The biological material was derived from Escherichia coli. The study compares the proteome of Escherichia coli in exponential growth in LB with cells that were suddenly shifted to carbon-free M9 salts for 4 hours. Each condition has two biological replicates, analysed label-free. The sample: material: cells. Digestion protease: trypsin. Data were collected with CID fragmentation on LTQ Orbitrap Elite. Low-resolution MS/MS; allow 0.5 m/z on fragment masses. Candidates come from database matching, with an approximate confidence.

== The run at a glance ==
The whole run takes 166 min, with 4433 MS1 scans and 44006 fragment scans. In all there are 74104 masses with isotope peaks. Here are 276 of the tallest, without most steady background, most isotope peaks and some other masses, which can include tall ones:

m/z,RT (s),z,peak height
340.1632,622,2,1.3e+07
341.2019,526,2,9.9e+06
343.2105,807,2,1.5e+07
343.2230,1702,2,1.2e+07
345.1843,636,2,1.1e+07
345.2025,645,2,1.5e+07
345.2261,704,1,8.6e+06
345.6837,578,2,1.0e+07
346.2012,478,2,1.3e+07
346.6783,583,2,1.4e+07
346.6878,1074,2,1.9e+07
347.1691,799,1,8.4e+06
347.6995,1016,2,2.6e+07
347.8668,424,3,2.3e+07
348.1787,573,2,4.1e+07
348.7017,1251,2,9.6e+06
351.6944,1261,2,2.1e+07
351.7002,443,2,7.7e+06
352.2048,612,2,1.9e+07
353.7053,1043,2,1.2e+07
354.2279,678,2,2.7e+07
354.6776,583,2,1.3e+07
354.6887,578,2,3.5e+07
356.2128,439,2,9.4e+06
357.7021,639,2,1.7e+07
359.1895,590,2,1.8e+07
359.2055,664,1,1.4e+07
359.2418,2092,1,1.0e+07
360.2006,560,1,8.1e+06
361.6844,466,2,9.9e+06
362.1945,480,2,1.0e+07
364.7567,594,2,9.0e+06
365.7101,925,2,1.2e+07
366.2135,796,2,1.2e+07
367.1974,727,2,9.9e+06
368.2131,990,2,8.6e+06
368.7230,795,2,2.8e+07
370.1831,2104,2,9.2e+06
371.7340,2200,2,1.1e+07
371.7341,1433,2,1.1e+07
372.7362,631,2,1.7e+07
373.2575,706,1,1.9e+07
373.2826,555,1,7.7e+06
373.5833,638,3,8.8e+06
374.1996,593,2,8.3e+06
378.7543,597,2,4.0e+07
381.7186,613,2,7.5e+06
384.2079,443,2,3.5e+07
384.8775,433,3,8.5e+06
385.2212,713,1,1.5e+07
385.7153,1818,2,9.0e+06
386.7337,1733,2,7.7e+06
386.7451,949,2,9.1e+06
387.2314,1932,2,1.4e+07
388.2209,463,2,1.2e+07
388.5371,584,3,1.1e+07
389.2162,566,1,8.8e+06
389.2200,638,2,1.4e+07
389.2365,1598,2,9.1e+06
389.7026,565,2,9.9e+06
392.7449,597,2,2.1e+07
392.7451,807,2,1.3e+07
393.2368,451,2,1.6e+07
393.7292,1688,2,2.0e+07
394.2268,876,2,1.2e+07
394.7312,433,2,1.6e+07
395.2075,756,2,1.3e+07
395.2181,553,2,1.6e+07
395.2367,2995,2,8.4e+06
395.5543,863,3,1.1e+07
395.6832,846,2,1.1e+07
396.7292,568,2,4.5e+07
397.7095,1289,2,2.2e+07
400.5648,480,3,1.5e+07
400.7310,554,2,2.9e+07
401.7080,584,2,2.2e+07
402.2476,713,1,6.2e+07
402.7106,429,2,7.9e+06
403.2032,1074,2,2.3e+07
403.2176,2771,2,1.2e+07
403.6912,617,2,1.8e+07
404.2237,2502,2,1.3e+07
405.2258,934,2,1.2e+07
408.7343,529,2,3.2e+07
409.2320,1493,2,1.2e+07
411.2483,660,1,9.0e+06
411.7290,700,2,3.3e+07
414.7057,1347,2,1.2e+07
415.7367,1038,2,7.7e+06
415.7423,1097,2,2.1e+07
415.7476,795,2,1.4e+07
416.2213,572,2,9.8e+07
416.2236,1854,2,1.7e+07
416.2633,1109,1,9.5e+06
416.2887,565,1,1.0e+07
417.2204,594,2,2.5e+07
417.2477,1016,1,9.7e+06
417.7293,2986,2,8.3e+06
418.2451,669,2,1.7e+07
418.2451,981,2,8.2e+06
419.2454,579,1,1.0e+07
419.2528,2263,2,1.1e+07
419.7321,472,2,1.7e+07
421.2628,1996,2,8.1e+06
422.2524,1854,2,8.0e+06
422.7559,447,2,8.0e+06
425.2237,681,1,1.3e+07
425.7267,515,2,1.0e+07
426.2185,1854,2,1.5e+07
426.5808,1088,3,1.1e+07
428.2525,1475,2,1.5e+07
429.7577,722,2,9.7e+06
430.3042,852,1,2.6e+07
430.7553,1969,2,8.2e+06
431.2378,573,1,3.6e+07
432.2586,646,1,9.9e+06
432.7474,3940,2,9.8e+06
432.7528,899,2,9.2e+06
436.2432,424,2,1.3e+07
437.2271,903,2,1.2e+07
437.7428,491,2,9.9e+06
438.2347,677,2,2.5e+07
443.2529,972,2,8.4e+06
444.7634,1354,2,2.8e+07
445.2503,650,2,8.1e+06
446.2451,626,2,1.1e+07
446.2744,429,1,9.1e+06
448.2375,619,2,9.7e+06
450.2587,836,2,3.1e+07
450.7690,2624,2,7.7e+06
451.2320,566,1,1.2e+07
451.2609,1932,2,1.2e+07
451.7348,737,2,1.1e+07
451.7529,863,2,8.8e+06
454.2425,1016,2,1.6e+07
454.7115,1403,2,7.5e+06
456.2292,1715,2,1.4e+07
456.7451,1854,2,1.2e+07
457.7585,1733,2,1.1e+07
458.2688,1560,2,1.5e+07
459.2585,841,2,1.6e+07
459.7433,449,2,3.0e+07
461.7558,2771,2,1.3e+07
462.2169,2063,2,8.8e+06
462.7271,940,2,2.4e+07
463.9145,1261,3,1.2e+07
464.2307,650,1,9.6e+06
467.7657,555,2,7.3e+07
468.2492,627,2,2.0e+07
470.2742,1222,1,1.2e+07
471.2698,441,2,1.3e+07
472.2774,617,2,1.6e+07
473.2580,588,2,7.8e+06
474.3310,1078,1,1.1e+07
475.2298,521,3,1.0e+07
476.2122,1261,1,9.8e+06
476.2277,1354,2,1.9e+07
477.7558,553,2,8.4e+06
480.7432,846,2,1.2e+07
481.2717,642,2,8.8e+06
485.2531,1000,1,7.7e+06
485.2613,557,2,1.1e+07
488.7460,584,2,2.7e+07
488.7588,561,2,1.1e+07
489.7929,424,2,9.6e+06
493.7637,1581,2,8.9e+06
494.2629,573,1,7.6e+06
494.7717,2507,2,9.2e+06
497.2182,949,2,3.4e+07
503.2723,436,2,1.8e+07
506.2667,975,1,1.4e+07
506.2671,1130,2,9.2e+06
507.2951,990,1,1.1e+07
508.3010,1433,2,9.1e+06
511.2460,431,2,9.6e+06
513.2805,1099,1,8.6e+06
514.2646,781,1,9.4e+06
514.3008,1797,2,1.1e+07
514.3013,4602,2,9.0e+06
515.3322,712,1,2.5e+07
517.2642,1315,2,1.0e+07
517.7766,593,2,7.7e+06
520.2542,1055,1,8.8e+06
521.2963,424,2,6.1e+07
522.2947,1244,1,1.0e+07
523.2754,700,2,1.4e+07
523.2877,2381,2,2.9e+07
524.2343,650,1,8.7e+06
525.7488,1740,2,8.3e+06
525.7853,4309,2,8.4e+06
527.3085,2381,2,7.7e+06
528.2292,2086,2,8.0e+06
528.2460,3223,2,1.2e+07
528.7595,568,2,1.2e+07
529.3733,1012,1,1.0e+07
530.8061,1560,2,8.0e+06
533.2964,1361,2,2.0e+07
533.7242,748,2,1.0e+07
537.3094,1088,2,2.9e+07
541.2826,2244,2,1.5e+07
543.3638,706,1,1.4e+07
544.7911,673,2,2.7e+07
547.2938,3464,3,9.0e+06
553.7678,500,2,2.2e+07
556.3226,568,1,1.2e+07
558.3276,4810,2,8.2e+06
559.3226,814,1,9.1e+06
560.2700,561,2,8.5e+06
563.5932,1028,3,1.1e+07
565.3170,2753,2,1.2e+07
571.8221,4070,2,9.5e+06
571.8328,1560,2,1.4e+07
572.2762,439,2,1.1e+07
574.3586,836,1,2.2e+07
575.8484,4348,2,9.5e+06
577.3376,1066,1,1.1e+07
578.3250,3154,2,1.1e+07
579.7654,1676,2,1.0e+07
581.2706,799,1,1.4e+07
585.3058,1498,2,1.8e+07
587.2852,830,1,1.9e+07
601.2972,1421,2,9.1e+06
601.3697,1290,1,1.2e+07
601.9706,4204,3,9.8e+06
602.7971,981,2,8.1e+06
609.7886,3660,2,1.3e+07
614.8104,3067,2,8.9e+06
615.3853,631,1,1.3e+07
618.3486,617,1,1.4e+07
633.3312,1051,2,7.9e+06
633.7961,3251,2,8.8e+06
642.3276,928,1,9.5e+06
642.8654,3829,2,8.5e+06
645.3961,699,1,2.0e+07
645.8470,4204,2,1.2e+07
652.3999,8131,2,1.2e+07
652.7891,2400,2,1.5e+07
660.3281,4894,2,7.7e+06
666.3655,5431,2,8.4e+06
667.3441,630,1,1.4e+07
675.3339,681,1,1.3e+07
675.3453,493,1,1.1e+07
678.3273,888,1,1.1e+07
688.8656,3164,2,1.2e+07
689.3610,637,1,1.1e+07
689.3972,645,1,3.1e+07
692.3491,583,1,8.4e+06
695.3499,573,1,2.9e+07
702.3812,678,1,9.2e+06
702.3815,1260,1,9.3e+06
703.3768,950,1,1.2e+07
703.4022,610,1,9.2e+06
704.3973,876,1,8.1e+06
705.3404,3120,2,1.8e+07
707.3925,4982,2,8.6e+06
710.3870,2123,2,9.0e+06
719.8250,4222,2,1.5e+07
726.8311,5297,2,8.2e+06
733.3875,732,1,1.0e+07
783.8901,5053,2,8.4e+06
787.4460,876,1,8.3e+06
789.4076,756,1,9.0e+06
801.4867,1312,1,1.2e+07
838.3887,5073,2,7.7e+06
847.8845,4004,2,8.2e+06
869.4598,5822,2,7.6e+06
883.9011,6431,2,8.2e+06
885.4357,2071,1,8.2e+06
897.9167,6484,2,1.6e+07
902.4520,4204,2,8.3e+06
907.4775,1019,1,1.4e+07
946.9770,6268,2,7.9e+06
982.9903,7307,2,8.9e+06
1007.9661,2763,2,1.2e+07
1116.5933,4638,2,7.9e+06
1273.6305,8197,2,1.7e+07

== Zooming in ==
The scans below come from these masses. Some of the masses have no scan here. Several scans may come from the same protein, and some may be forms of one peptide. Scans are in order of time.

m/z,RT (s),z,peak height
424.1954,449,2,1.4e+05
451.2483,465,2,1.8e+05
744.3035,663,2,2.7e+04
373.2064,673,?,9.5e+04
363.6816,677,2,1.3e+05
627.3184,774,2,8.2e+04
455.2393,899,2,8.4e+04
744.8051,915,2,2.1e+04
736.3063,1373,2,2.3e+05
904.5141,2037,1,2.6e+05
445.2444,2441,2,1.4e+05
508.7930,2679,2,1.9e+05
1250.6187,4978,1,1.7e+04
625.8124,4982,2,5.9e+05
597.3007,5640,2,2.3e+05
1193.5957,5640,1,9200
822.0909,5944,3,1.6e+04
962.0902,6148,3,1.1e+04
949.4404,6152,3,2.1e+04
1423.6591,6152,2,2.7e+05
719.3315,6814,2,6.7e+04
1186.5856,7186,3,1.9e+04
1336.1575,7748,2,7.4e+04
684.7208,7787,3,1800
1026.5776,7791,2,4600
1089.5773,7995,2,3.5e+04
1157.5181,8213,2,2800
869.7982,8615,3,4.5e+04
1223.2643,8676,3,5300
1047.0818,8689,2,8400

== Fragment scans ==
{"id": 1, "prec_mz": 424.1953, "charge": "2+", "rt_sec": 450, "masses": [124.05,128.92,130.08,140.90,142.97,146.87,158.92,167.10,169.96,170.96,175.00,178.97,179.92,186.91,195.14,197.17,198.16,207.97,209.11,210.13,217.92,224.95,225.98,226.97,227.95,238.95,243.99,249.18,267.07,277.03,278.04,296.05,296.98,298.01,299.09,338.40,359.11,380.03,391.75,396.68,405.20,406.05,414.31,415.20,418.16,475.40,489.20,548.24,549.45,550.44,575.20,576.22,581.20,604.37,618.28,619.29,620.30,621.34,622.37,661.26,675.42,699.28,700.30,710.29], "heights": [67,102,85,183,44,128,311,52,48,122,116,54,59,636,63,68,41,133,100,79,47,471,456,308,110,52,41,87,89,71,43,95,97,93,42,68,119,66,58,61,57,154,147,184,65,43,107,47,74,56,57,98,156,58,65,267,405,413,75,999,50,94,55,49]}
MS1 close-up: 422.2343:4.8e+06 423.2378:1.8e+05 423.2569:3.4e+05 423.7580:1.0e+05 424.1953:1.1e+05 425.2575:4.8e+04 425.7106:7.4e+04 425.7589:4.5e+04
Best candidate: GEGDAEAAK, probability 0.98
Source protein: Modulator of FtsH protease HflC (hflC, P0ABC5)
Fragment assignments:
mz,ion
418.16,y4
489.20,y5
604.37,y6
661.26,y7
186.91,b2
243.99,b3
359.11,b4
158.92,a2
415.20,parent-H2O++

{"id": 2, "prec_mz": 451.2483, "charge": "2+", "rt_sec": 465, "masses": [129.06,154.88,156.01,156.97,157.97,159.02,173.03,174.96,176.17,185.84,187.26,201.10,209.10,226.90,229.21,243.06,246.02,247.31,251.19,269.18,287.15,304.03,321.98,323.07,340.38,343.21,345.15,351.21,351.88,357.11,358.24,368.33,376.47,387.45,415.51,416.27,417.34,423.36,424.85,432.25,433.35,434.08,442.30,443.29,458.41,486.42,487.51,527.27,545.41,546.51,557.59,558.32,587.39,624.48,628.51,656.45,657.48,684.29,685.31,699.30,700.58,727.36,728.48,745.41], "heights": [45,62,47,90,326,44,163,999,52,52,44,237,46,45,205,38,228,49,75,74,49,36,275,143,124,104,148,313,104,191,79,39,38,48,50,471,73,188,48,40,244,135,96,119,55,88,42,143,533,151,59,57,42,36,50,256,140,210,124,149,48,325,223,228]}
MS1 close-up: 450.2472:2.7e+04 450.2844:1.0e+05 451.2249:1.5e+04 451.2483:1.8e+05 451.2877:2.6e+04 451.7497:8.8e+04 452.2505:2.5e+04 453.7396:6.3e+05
Best candidate: AEREAVAR, probability 0.99
Source protein: Modulator of FtsH protease HflC (hflC, P0ABC5)
Fragment assignments:
mz,ion
174.96,y1
246.02,y2
345.15,y3
416.27,y4
545.41,y5
351.21,y6++
201.10,b2
357.11,b3
656.45,b6
727.36,b7
229.21,y2-NH3
527.27,y5-H2O
684.29,y6-NH3
173.03,a2
442.30,parent-H2O++
417.34,y4 isotope
546.51,y5 isotope
657.48,b6 isotope

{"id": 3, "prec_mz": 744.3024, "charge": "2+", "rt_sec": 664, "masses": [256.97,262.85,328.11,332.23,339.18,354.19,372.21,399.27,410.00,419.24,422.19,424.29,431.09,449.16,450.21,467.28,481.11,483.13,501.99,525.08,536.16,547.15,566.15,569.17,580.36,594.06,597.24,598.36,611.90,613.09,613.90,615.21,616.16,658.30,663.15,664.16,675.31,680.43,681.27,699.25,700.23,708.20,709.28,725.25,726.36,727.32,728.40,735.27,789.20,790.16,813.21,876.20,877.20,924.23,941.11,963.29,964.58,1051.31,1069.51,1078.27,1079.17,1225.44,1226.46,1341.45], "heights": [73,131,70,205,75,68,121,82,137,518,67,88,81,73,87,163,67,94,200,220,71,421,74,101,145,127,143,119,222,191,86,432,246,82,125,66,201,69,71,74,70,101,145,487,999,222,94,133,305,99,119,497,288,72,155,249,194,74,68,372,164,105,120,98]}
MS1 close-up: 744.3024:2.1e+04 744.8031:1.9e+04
Best candidate: MMM[Oxidation]DSSNQQSNAK, probability 0.95
Source protein: Methyl-accepting chemotaxis protein II (tar, P07017)
Fragment assignments:
mz,ion
332.23,y3
419.24,y4
547.15,y5
675.31,y6
789.20,y7
876.20,y8
963.29,y9
1078.27,y10
1225.44,y11
262.85,b2
410.00,b3
525.08,b4
611.90,b5
699.25,b6
813.21,b7
941.11,b8
1341.45,b12
594.06,b5-H2O
681.27,b6-H2O
924.23,b8-NH3
1051.31,b9-H2O
735.27,parent-H2O++
790.16,y7 isotope
877.20,y8 isotope
1079.17,y10 isotope

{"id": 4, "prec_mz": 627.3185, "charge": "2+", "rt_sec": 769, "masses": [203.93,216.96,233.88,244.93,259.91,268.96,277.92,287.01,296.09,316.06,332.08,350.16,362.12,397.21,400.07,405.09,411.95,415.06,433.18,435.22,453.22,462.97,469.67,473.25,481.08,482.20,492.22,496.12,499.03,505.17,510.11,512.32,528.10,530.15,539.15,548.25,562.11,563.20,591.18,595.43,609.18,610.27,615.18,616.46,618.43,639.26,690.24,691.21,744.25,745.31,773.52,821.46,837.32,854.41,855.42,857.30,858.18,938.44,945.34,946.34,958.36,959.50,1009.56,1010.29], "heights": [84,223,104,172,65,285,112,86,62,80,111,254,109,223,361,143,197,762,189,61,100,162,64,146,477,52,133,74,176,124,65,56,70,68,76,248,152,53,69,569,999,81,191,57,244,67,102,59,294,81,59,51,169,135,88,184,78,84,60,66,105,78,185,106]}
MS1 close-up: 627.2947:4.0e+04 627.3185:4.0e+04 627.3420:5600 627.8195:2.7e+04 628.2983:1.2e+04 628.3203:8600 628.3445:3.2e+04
Best candidate: LMATM[Oxidation]KEASAGK, probability 0.98
Source protein: Large ribosomal subunit protein uL10 (rplJ, P0A7J5)
Fragment assignments:
mz,ion
203.93,y2
362.12,y4
433.18,y5
562.11,y6
690.24,y7
837.32,y8
938.44,y9
469.67,y9++
1009.56,y10
505.17,y10++
244.93,b2
316.06,b3
821.46,b7
415.06,y5-H2O
216.96,a2
618.43,parent-H2O++
563.20,y6 isotope
691.21,y7 isotope

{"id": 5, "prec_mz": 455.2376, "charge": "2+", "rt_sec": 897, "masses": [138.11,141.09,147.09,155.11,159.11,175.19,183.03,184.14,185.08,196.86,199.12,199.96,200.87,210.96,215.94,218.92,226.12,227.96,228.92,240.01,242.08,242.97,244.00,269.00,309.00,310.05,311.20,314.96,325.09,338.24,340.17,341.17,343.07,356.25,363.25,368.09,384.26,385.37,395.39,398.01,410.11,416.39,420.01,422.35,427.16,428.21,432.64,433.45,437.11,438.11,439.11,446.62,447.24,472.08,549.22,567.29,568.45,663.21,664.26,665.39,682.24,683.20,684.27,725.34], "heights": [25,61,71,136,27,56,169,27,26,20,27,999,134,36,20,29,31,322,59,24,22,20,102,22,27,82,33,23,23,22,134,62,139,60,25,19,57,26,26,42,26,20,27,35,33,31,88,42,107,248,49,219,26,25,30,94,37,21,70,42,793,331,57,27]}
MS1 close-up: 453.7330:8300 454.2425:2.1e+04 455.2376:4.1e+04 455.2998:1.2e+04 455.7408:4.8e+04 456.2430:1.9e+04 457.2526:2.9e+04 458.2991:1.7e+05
Best candidate: NIDEKYK, probability 0.90
Source protein: Methyl-accepting chemotaxis protein II (tar, P07017)
Fragment assignments:
mz,ion
147.09,y1
310.05,y2
438.11,y3
567.29,y4
682.24,y5
227.96,b2
343.07,b3
472.08,b4
549.22,y4-H2O
664.26,y5-H2O
210.96,b2-NH3
325.09,b3-H2O
199.96,a2
439.11,y3 isotope
568.45,y4 isotope
683.20,y5 isotope

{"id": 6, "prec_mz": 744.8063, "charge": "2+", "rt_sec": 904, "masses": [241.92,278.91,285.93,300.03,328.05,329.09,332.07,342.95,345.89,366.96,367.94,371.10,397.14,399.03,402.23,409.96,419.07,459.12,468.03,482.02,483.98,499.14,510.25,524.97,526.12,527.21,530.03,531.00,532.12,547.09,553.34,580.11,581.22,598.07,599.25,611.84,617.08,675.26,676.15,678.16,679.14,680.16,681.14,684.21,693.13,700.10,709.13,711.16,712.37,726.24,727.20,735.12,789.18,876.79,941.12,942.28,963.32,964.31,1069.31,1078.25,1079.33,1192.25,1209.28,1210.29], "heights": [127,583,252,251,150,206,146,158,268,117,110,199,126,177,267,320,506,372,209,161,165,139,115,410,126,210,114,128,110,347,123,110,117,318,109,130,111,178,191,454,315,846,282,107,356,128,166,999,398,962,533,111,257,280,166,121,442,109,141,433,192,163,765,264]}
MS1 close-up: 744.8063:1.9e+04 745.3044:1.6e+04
Best candidate: MM[Oxidation]MDSSNQQSNAK as its M+1 isotope, probability 0.55 or M[Oxidation]MMDSSNQQSNAK as its M+1 isotope, probability 0.40
The site of the modification is ambiguous.
Source protein: Methyl-accepting chemotaxis protein II (tar, P07017)
Fragment assignments for the first candidate:
mz,ion
332.07,y3
419.07,y4
547.09,y5
675.26,y6
789.18,y7
963.32,y9
482.02,y9++
1078.25,y10
1209.28,y11
278.91,b2
409.96,b3
524.97,b4
941.12,b8
1069.31,b9
735.12,parent-H2O++
526.12,b4 isotope
942.28,b8 isotope
964.31,y9 isotope
1079.33,y10 isotope
1210.29,y11 isotope

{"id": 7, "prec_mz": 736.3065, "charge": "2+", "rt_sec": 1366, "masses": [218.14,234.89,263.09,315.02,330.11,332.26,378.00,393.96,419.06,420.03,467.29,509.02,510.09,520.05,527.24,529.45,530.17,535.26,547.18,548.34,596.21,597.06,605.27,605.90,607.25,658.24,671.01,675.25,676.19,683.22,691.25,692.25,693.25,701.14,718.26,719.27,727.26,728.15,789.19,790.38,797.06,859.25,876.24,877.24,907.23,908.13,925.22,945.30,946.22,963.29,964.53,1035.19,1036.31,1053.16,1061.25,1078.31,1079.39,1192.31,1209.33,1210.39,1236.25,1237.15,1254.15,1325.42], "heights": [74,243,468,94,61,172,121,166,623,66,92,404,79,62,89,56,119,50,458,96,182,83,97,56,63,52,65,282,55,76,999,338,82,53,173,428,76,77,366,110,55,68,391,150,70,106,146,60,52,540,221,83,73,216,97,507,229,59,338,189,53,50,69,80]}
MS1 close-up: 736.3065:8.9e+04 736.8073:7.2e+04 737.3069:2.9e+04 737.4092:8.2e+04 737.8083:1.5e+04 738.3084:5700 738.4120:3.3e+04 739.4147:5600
Compared with scan 3, this peptide measures about 15.99 Da lighter. Shared peaks include scan 3's b2, y4, y5, y6, y7, y8, y9 and y10. Moved by the same mass: that scan's b3 to 393.96, b4 to 509.02, b6 to 683.22, b7 to 797.06, b8 to 925.22.
Best candidate: MMMDSSNQQSNAK, probability 0.99
Source protein: Methyl-accepting chemotaxis protein II (tar, P07017)
Fragment assignments:
mz,ion
218.14,y2
419.06,y4
547.18,y5
675.25,y6
789.19,y7
876.24,y8
963.29,y9
1078.31,y10
1209.33,y11
605.27,y11++
263.09,b2
393.96,b3
509.02,b4
683.22,b6
797.06,b7
925.22,b8
1053.16,b9
1325.42,b12
315.02,y3-NH3
530.17,y5-NH3
658.24,y6-NH3
859.25,y8-NH3
945.30,y9-H2O
1061.25,y10-NH3
1192.31,y11-NH3
907.23,b8-H2O
908.13,b8-NH3
1035.19,b9-H2O
1236.25,b11-H2O
234.89,a2
596.21,y11-H2O++ or b5
727.26,parent-H2O++
420.03,y4 isotope
510.09,b4 isotope
548.34,y5 isotope
676.19,y6 isotope
790.38,y7 isotope
877.24,y8 isotope
1079.39,y10 isotope
1210.39,y11 isotope
1237.15,b11-H2O isotope

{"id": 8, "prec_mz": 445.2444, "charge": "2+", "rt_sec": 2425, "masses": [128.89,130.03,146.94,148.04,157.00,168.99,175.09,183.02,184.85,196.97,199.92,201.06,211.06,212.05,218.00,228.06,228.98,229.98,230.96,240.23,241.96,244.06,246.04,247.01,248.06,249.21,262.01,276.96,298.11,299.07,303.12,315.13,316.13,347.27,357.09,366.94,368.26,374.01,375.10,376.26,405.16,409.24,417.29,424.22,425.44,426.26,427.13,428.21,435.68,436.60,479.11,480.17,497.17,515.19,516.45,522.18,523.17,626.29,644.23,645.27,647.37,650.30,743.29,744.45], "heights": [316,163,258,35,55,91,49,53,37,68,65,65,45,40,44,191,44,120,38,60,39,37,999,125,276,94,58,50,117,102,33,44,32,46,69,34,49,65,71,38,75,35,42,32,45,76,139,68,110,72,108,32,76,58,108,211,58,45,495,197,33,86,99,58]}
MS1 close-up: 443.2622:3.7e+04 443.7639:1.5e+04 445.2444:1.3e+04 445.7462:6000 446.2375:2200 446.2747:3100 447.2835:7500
Best candidate: AN[Ammonia-loss]AKFEVK, probability 0.75 or other, probability 0.25
Source protein: Large ribosomal subunit protein uL10 (rplJ, P0A7J5), if the peptide is right
Fragment assignments:
mz,ion
146.94,y1
246.04,y2
375.10,y3
522.18,y4
650.30,y5
168.99,b2
368.26,b4
515.19,b5
644.23,b6
743.29,b7
128.89,y1-H2O
228.06,y2-H2O
357.09,y3-H2O
497.17,b5-H2O
626.29,b6-H2O
523.17,y4 isotope
645.27,b6 isotope
744.45,b7 isotope

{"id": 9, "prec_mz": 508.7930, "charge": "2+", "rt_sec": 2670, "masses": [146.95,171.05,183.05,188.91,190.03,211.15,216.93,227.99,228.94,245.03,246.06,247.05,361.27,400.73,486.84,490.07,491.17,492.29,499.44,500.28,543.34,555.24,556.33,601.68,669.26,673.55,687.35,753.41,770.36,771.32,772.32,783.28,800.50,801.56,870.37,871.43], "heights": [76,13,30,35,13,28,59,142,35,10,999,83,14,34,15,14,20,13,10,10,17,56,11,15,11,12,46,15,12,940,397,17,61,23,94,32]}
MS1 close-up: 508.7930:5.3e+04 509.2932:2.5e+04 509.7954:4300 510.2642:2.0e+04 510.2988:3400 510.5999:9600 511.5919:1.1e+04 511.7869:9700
Best candidate: SEIGRLDVK, probability 0.99
Source protein: Modulator of FtsH protease HflC (hflC, P0ABC5)
Fragment assignments:
mz,ion
146.95,y1
246.06,y2
687.35,y6
800.50,y7
400.73,y7++
216.93,b2
771.32,b7
870.37,b8
227.99,y2-H2O
188.91,a2
772.32,b7 isotope
801.56,y7 isotope
871.43,b8 isotope

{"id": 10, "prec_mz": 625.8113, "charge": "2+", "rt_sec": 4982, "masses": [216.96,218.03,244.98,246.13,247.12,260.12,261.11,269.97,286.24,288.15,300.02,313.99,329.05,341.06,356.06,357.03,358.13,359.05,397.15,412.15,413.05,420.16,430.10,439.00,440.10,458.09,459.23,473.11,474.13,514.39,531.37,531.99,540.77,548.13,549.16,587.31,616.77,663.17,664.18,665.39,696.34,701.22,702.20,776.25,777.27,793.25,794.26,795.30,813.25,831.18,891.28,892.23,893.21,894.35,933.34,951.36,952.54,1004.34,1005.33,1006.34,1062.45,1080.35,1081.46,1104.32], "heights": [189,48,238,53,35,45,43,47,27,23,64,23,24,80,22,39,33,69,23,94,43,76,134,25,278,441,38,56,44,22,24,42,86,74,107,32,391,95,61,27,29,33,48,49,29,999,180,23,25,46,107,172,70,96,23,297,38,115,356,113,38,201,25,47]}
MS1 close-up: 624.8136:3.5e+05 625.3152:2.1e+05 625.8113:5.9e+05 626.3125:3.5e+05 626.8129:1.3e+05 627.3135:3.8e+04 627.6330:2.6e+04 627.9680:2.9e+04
Best candidate: AVEGTPFEC[Carbamidomethyl]LK, probability 0.99
Source protein: Large ribosomal subunit protein uL10 (rplJ, P0A7J5)
Fragment assignments:
mz,ion
260.12,y2
420.16,y3
549.16,y4
696.34,y5
793.25,y6
397.15,y6++
894.35,y7
951.36,y8
1080.35,y9
540.77,y9++
300.02,b3
357.03,b4
458.09,b5
702.20,b7
831.18,b8
1104.32,b10
776.25,y6-NH3
933.34,y8-H2O
1062.45,y9-H2O
440.10,b5-H2O
813.25,b8-H2O
329.05,a4
430.10,a5
616.77,parent-H2O++
459.23,b5 isotope
777.27,y6-NH3 isotope
794.26,y6 isotope
952.54,y8 isotope
1081.46,y9 isotope

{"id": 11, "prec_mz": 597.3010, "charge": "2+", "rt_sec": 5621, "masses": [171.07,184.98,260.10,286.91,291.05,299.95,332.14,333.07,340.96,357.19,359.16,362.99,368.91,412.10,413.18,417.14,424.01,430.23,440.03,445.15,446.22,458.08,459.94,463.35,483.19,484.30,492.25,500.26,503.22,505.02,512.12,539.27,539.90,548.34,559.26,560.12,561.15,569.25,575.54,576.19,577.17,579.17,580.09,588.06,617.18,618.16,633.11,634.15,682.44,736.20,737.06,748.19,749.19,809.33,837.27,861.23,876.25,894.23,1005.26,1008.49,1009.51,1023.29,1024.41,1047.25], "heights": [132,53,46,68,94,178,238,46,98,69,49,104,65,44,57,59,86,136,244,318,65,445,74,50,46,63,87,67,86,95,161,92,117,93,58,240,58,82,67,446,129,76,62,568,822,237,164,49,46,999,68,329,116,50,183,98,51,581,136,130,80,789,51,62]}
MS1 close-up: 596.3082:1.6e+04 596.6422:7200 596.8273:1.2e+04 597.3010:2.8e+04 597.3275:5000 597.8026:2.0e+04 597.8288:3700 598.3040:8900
Against scan 10, this peptide measures about 57.02 Da lighter. Recurring here: scan 10's b3, b5 and y2. Moved by the same mass: that scan's b10 to 1047.25, y3 to 362.99, y4 to 492.25, y6 to 736.20, y7 to 837.27.
Best candidate: AVEGTPFECLK, probability 0.99
Source protein: Large ribosomal subunit protein uL10 (rplJ, P0A7J5)
Fragment assignments:
mz,ion
260.10,y2
362.99,y3
492.25,y4
736.20,y6
837.27,y7
894.23,y8
1023.29,y9
512.12,y9++
171.07,b2
299.95,b3
458.08,b5
1047.25,b10
876.25,y8-H2O
1005.26,y9-H2O
503.22,y9-H2O++
440.03,b5-H2O
588.06,parent-H2O++
737.06,y6 isotope
1024.41,y9 isotope

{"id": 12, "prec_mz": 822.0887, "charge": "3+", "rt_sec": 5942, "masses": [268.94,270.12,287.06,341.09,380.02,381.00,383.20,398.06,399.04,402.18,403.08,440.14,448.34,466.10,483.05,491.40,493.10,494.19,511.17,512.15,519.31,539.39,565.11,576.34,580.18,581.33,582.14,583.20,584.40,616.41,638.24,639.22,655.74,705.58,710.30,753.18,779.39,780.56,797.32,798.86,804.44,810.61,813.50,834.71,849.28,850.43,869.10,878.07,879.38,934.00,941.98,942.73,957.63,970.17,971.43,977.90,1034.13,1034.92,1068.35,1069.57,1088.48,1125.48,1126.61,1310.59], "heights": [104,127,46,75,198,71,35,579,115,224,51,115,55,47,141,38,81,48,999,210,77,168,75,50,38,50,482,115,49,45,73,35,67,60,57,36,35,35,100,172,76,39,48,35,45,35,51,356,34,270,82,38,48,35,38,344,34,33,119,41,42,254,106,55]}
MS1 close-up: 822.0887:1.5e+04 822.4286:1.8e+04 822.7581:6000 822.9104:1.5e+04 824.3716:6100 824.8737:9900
Best candidate: [Gln->pyro-Glu]-QASQLAQSASDTAQHGGKVVDGVVK, probability 0.90
Source protein: Methyl-accepting chemotaxis protein II (tar, P07017)
Fragment assignments:
mz,ion
402.18,y4
616.41,y6
957.63,y10
798.86,y16++
878.07,y18++
941.98,y19++
977.90,y20++
1034.13,y21++
270.12,b3
398.06,b4
511.17,b5
582.14,b6
710.30,b7
797.32,b8
380.02,b4-H2O
493.10,b5-H2O
399.04,b4 isotope
403.08,y4 isotope
512.15,b5 isotope
583.20,b6 isotope

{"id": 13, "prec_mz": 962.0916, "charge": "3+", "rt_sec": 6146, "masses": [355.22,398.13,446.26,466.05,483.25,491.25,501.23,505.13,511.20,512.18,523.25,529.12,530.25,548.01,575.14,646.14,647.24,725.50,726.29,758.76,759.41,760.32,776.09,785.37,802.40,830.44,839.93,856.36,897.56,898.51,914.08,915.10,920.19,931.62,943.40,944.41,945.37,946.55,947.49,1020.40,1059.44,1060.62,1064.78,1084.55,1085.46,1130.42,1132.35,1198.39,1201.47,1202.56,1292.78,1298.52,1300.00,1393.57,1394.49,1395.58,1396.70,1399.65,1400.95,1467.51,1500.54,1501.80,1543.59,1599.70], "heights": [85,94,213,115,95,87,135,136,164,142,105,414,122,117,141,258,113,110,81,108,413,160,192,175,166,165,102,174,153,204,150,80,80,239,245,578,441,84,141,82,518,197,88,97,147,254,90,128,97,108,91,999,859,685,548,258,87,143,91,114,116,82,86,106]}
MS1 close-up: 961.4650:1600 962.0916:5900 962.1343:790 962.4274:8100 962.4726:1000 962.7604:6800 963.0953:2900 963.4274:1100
Best candidate: DALNSGSAGTEDEVTTPAADNAIAEAAER with a calcium ion in place of two protons (+37.947 Da); the site is not settled, probability 0.90
Source protein: Modulator of FtsH protease HflC (hflC, P0ABC5)
Fragment assignments:
mz,ion
446.26,y4
575.14,y5
646.14,y6
759.41,y7
830.44,y8
944.41,y9
1059.44,y10
1130.42,y11
1201.47,y12
1298.52,y13
1399.65,y14
1500.54,y15
1599.70,y16
1085.46,y21++
501.23,b5
483.25,b5-H2O
1467.51,b15-H2O
647.24,y6 isotope
760.32,y7 isotope
945.37,y9 isotope
1060.62,y10 isotope

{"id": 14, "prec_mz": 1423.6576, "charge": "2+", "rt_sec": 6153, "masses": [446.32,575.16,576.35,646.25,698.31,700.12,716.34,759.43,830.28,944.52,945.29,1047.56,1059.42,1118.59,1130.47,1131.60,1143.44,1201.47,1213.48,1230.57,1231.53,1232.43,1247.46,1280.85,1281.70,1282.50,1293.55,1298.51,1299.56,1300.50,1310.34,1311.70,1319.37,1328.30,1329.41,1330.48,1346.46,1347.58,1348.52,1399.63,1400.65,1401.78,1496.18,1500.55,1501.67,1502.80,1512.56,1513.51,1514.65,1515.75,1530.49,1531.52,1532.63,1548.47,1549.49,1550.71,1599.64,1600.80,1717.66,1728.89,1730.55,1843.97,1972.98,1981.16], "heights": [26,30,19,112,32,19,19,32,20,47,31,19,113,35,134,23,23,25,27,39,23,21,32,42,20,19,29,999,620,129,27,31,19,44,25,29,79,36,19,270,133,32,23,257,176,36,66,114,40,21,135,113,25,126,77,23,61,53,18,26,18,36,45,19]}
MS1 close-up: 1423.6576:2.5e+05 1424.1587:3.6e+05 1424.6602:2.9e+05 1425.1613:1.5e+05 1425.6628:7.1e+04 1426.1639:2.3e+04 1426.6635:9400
Relative to scan 13, this peptide measures about 37.95 Da lighter. Shared peaks include that scan's y9, y10, y11, y12, y13, y14, y15 and y16.
Best candidate: DALNSGSAGTEDEVTTPAADNAIAEAAER, probability 0.99
Source protein: Modulator of FtsH protease HflC (hflC, P0ABC5)
Fragment assignments:
mz,ion
446.32,y4
575.16,y5
646.25,y6
759.43,y7
830.28,y8
944.52,y9
1059.42,y10
1130.47,y11
1201.47,y12
1298.51,y13
1399.63,y14
1500.55,y15
1599.64,y16
1728.89,y17
1330.48,y27++
716.34,b8
1247.46,b13
1346.46,b14
1548.47,b16
698.31,b8-H2O
1530.49,b16-H2O
1131.60,y11 isotope
1299.56,y13 isotope
1347.58,b14 isotope
1400.65,y14 isotope
1501.67,y15 isotope
1549.49,b16 isotope
1600.80,y16 isotope

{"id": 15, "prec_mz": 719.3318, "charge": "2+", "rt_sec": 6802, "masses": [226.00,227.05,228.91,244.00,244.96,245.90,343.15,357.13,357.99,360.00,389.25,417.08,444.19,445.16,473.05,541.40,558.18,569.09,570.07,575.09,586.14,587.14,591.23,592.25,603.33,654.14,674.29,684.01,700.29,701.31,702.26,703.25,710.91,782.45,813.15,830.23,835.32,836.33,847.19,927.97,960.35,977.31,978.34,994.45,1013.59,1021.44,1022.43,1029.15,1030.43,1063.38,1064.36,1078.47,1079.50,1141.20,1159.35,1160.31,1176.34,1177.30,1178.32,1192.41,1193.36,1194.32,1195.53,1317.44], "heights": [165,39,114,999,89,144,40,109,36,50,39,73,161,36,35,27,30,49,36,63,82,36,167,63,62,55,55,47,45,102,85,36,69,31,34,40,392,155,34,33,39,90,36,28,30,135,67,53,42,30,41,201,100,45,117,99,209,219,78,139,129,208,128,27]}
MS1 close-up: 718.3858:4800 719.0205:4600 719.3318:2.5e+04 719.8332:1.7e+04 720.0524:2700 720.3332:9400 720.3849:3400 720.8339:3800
Best candidate: MNNGWDEFSIPK, probability 0.99
Source protein: Class B acid phosphatase (aphA, P0AE22)
Fragment assignments:
mz,ion
244.00,y2
357.13,y3
444.19,y4
591.23,y5
835.32,y7
1021.44,y8
1078.47,y9
1192.41,y10
245.90,b2
360.00,b3
417.08,b4
847.19,b7
1194.32,b10
226.00,y2-H2O
228.91,b2-NH3
586.14,b5-NH3
700.29,b6-H2O
830.23,b7-NH3
977.31,b8-NH3
1063.38,b9-H2O
1064.36,b9-NH3
1176.34,b10-H2O
1177.30,b10-NH3
575.09,a5
357.99,y3 isotope
445.16,y4 isotope
587.14,b5-NH3 isotope
592.25,y5 isotope
836.33,y7 isotope
978.34,b8-NH3 isotope
1022.43,y8 isotope
1079.50,y9 isotope
1178.32,b10-NH3 isotope
1193.36,y10 isotope

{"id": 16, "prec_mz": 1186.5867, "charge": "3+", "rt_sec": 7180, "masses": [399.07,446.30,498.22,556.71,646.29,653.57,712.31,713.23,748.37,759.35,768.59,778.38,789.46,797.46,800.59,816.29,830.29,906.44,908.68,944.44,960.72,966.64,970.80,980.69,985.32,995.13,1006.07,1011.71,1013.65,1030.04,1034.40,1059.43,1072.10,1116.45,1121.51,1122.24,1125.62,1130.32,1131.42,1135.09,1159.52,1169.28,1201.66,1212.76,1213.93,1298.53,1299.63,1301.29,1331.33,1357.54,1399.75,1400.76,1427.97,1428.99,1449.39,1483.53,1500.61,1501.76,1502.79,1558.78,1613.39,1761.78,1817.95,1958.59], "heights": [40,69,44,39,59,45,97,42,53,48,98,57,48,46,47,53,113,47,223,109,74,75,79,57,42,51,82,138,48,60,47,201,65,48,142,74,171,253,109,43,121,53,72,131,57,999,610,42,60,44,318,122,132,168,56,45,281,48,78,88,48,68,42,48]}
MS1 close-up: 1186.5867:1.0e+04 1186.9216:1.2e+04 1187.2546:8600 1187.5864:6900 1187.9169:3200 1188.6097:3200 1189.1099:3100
Against scan 14, this peptide measures about 711.44 Da heavier. Shared peaks include scan 14's y7, y8, y9, y10, y12, y13, y14 and y15. Moved by the same mass: that scan's b8 to 1427.97 (b14 here).
Best candidate: LTLEVRDALNSGSAGTEDEVTTPAADNAIAEAAER, probability 0.99
Source protein: Modulator of FtsH protease HflC (hflC, P0ABC5)
Fragment assignments:
mz,ion
446.30,y4
646.29,y6
759.35,y7
830.29,y8
944.44,y9
1059.43,y10
1201.66,y12
1298.53,y13
1399.75,y14
1500.61,y15
800.59,y16++
712.31,b6
1011.71,b9
1125.62,b10
1212.76,b11
1427.97,b14
906.44,b18-H2O++
1121.51,b22-H2O++
1130.32,y11 or b22++
713.23,b6 isotope
1213.93,b11 isotope
1299.63,y13 isotope
1400.76,y14 isotope

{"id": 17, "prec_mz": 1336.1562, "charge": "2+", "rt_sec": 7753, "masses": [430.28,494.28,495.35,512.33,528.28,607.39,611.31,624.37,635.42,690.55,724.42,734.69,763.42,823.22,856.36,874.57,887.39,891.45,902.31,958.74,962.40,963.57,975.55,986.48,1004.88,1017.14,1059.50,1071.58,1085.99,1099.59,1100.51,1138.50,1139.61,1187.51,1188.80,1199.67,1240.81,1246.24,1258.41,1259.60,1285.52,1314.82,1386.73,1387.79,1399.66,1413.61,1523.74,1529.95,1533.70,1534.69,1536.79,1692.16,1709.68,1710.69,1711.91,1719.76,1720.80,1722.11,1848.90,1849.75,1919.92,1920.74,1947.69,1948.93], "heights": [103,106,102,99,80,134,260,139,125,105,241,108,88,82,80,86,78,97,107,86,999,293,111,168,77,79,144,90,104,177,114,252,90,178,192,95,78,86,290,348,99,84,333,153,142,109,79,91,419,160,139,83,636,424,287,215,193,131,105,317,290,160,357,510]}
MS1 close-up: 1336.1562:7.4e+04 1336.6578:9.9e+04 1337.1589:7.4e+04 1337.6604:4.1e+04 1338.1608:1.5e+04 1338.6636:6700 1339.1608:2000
Best candidate: ASNSTYKPLPQAGAFGEEVIVNSEY, probability 0.99
Source protein: Class B acid phosphatase (aphA, P0AE22)
Fragment assignments:
mz,ion
512.33,y4
611.31,y5
823.22,y7
1138.50,y10
1285.52,y11
1413.61,y13
1709.68,y16
1919.92,y18
962.40,b9
1059.50,b10
1187.51,b11
1386.73,b14
1533.70,b15
1719.76,b17
1848.90,b18
1947.69,b19
724.42,y6 or a7
963.57,b9 isotope
1139.61,y10 isotope
1387.79,b14 isotope
1534.69,b15 isotope
1710.69,y16 isotope
1720.80,b17 isotope
1920.74,y18 isotope

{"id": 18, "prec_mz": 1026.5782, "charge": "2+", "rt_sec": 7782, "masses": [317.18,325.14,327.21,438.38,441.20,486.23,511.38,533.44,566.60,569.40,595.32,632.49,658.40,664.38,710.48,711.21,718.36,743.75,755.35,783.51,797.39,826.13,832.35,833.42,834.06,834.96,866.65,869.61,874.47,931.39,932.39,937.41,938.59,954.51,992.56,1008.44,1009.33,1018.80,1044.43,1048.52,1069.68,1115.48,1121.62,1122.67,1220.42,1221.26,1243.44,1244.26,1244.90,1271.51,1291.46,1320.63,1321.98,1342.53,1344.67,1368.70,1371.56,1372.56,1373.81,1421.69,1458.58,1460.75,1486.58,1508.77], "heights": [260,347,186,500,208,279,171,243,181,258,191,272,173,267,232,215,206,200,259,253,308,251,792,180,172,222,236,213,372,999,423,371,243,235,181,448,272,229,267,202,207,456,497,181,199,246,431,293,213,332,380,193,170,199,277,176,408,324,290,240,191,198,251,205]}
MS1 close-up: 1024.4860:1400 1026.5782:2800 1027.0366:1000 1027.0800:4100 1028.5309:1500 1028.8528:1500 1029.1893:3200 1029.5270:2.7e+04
Best candidate: [Delta:H(2)C(2)]-ALNLQDKQAIVAEVSEVAK, probability 0.85 or other, probability 0.15
Source protein: Large ribosomal subunit protein uL10 (rplJ, P0A7J5)
Fragment assignments:
mz,ion
317.18,y3
533.44,y5
632.49,y6
832.35,y8
931.39,y9
1044.43,y10
1115.48,y11
1243.44,y12
1371.56,y13
1486.58,y14
743.75,y14++
325.14,b3
438.38,b4
937.41,b8
1008.44,b9
1121.62,b10
1220.42,b11
1291.46,b12
664.38,b6-NH3
833.42,y8 isotope
932.39,y9 isotope
938.59,b8 isotope
1009.33,b9 isotope
1122.67,b10 isotope
1244.26,y12 isotope
1372.56,y13 isotope

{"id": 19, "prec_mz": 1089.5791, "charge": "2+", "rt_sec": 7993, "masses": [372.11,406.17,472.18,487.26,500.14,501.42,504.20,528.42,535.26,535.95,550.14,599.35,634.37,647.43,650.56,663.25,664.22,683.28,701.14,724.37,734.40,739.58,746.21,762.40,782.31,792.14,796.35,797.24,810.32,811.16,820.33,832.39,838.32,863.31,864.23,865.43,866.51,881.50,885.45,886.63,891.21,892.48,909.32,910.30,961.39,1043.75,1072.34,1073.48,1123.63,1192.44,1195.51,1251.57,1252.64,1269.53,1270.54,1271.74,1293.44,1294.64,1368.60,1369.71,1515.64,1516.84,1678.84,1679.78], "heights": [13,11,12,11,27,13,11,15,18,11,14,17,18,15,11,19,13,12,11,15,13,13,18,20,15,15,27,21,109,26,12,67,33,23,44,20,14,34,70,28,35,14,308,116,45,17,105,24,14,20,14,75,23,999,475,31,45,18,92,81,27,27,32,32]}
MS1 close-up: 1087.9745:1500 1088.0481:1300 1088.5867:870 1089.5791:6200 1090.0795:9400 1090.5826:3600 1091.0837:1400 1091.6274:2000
Best candidate: AADEIYFVPEGTPLSTQLVK, probability 0.90
Source protein: UPF0053 inner membrane protein YfjD (yfjD, P37908)
Fragment assignments:
mz,ion
885.45,y8
1269.53,y12
1368.60,y13
1515.64,y14
1678.84,y15
500.14,b5
810.32,b7
909.32,b8
1192.44,b11
1293.44,b12
1251.57,y12-H2O
891.21,b8-H2O
881.50,a8
811.16,b7 isotope
886.63,y8 isotope
910.30,b8 isotope
1270.54,y12 isotope
1294.64,b12 isotope
1369.71,y13 isotope
1679.78,y15 isotope

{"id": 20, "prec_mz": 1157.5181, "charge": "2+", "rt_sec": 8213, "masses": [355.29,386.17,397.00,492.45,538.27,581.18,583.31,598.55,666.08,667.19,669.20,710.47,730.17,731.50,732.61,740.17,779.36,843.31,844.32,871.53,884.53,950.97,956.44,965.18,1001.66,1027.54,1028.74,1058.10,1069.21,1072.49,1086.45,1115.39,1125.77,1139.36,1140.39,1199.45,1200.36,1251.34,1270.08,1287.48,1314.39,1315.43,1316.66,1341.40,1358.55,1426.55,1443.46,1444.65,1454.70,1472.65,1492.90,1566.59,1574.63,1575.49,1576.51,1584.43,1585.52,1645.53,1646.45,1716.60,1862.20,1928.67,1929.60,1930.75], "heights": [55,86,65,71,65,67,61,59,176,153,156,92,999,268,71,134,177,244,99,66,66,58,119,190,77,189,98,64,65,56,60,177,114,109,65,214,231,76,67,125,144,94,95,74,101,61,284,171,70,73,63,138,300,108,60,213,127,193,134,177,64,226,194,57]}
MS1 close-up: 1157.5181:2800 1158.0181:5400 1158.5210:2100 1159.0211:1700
Best candidate: AEGQPDAAMEDGDALIFM[Oxidation]NFR, probability 0.99
Source protein: 2,3-bisphosphoglycerate-independent phosphoglycerate mutase (gpmI, Q8XDE9)
Fragment assignments:
mz,ion
583.31,y4
730.17,y5
843.31,y6
956.44,y7
1027.54,y8
1199.45,y10
1314.39,y11
1443.46,y12
1574.63,y13
1645.53,y14
1716.60,y15
1928.67,y17
965.18,y17++
386.17,b4
669.20,b7
740.17,b8
1115.39,b11
1287.48,b13
1358.55,b14
1584.43,b16
1426.55,y12-NH3
581.18,b6-NH3
1341.40,b14-NH3
1566.59,b16-H2O
844.32,y6 isotope
1315.43,y11 isotope
1444.65,y12 isotope
1575.49,y13 isotope
1585.52,b16 isotope
1646.45,y14 isotope
1929.60,y17 isotope

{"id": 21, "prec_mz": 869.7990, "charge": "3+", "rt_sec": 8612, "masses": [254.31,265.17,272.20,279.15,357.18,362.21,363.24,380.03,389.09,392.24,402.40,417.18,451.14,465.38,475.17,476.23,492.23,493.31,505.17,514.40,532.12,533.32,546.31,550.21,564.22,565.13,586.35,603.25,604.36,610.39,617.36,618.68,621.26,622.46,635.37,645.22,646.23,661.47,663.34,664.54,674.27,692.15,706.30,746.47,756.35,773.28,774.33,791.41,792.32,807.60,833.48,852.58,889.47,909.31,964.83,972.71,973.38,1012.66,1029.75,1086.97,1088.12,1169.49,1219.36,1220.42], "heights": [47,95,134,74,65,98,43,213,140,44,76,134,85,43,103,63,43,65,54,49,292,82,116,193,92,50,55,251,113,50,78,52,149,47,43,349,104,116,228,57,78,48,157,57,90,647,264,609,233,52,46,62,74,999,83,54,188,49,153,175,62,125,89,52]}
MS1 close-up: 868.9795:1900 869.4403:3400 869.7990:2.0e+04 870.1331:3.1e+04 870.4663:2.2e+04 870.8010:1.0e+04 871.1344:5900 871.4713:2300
Best candidate: VATYDLQPEMSSAELTEKLVAAIK, probability 0.90
Source protein: 2,3-bisphosphoglycerate-independent phosphoglycerate mutase (gpmI, Q8XDE9)
Fragment assignments:
mz,ion
402.40,y4
972.71,y9
909.31,y17++
973.38,y18++
1029.75,y19++
1086.97,y20++
1219.36,y22++
272.20,b3
550.21,b5
663.34,b6
791.41,b7
417.18,b4-H2O
532.12,b5-H2O
645.22,b6-H2O
773.28,b7-H2O
646.23,b6-H2O isotope
774.33,b7-H2O isotope
792.32,b7 isotope

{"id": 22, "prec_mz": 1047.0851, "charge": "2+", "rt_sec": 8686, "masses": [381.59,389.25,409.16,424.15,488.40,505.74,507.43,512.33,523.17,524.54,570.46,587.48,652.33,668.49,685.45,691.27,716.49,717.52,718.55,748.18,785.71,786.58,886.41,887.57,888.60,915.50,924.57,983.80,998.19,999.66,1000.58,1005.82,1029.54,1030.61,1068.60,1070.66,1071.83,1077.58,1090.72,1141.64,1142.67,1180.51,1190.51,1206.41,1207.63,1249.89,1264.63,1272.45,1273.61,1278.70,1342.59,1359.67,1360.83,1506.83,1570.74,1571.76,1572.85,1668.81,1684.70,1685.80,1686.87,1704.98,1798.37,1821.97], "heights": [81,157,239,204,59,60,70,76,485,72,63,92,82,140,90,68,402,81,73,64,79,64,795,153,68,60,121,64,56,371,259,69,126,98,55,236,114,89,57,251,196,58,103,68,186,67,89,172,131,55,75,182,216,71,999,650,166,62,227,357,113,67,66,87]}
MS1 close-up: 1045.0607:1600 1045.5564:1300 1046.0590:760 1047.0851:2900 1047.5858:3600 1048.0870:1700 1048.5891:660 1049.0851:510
Best candidate: VPVINPNSMAALGIEVVDVR, probability 0.99
Source protein: Modulator of FtsH protease HflC (hflC, P0ABC5)
Fragment assignments:
mz,ion
389.25,y3
488.40,y4
587.48,y5
716.49,y6
886.41,y8
999.66,y9
1070.66,y10
1141.64,y11
1272.45,y12
1359.67,y13
1570.74,y15
1684.70,y16
409.16,b4
523.17,b5
1207.63,b12
1264.63,b13
1506.83,b15
1704.98,b17
570.46,y5-NH3
1342.59,y13-NH3
1077.58,b11-NH3
1190.51,b12-NH3
1360.83,b14-NH3
924.57,a9
717.52,y6 isotope
887.57,y8 isotope
1000.58,y9 isotope
1071.83,y10 isotope
1142.67,y11 isotope
1273.61,y12 isotope
1571.76,y15 isotope

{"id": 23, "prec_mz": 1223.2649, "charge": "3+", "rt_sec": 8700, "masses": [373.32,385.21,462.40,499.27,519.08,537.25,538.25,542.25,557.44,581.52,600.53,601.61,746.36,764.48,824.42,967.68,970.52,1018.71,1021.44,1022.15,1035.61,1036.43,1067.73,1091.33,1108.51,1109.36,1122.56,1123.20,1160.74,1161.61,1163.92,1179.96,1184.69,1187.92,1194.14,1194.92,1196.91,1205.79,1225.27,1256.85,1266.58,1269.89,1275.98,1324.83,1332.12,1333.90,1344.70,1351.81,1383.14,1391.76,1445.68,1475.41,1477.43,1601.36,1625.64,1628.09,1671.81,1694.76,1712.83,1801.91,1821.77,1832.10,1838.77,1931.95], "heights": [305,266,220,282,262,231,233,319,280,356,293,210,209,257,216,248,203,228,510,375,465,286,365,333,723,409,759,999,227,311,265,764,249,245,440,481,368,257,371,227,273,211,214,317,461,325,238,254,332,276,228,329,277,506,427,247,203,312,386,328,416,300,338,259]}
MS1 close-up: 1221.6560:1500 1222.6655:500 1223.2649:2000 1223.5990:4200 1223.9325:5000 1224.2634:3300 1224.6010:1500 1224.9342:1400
Best candidate: EIAAGNTDLSSRTEQQASALEETAASM[Oxidation]EQLTATVK, probability 0.90
Source protein: Methyl-accepting chemotaxis protein II (tar, P07017)
Fragment assignments:
mz,ion
519.08,y5
1123.20,y10
1194.14,y11
1391.76,y26++
1712.83,y33++
1179.96,y34+++
1022.15,b20++
1625.64,b31++
1477.43,y14-H2O

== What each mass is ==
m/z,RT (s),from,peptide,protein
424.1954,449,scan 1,GEGDAEAAK,hflC
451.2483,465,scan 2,AEREAVAR,hflC
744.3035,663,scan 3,MMM[Oxidation]DSSNQQSNAK,tar
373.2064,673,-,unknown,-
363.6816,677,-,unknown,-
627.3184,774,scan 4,LMATM[Oxidation]KEASAGK,rplJ
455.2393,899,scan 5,NIDEKYK,tar
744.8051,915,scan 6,MM[Oxidation]MDSSNQQSNAK as its M+1 isotope (site uncertain),tar
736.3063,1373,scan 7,MMMDSSNQQSNAK,tar
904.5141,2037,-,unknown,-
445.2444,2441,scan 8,AN[Ammonia-loss]AKFEVK (uncertain),"rplJ, if the peptide is right"
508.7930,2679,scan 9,SEIGRLDVK,hflC
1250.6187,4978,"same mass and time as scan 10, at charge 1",AVEGTPFEC[Carbamidomethyl]LK,rplJ
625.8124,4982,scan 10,AVEGTPFEC[Carbamidomethyl]LK,rplJ
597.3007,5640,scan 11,AVEGTPFECLK,rplJ
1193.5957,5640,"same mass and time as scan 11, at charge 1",AVEGTPFECLK,rplJ
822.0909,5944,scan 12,[Gln->pyro-Glu]-QASQLAQSASDTAQHGGKVVDGVVK,tar
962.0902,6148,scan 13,DALNSGSAGTEDEVTTPAADNAIAEAAER with a calcium ion in place of two protons (+37.947 Da); the site is not settled,hflC
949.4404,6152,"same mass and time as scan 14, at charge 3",DALNSGSAGTEDEVTTPAADNAIAEAAER,hflC
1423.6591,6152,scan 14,DALNSGSAGTEDEVTTPAADNAIAEAAER,hflC
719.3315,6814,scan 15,MNNGWDEFSIPK,aphA
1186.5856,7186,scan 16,LTLEVRDALNSGSAGTEDEVTTPAADNAIAEAAER,hflC
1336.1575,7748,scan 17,ASNSTYKPLPQAGAFGEEVIVNSEY,aphA
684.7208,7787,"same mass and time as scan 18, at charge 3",[Delta:H(2)C(2)]-ALNLQDKQAIVAEVSEVAK,rplJ
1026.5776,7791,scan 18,[Delta:H(2)C(2)]-ALNLQDKQAIVAEVSEVAK,rplJ
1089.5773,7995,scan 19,AADEIYFVPEGTPLSTQLVK,yfjD
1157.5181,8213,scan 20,AEGQPDAAMEDGDALIFM[Oxidation]NFR,gpmI
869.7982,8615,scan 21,VATYDLQPEMSSAELTEKLVAAIK,gpmI
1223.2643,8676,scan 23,EIAAGNTDLSSRTEQQASALEETAASM[Oxidation]EQLTATVK,tar
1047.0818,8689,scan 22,VPVINPNSMAALGIEVVDVR,hflC

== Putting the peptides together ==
- Scans 1, 2, 9, 13, 14, 16 and 22: 6 peptides of Modulator of FtsH protease HflC (hflC, P0ABC5). These scans cover residues 129-137, 147-181, 190-209, 229-236 and 273-281 of its 334 residues.
- Scans 3, 5, 6, 7, 12 and 23: 4 peptides of Methyl-accepting chemotaxis protein II (tar, P07017). These scans cover residues 74-86, 122-128, 281-315 and 323-347 of its 553 residues.
- Scans 4, 10, 11 and 18: 3 peptides of Large ribosomal subunit protein uL10 (rplJ, P0A7J5). These scans cover residues 2-20, 63-73 and 139-150 of its 165 residues. Scan 8 may belong here too.
- Scans 15 and 17: 2 peptides of Class B acid phosphatase (aphA, P0AE22). These scans cover residues 105-116 and 213-237 of its 237 residues.
- Scans 20 and 21: 2 peptides of 2,3-bisphosphoglycerate-independent phosphoglycerate mutase (gpmI, Q8XDE9). These scans cover residues 243-263 and 365-388 of its 514 residues.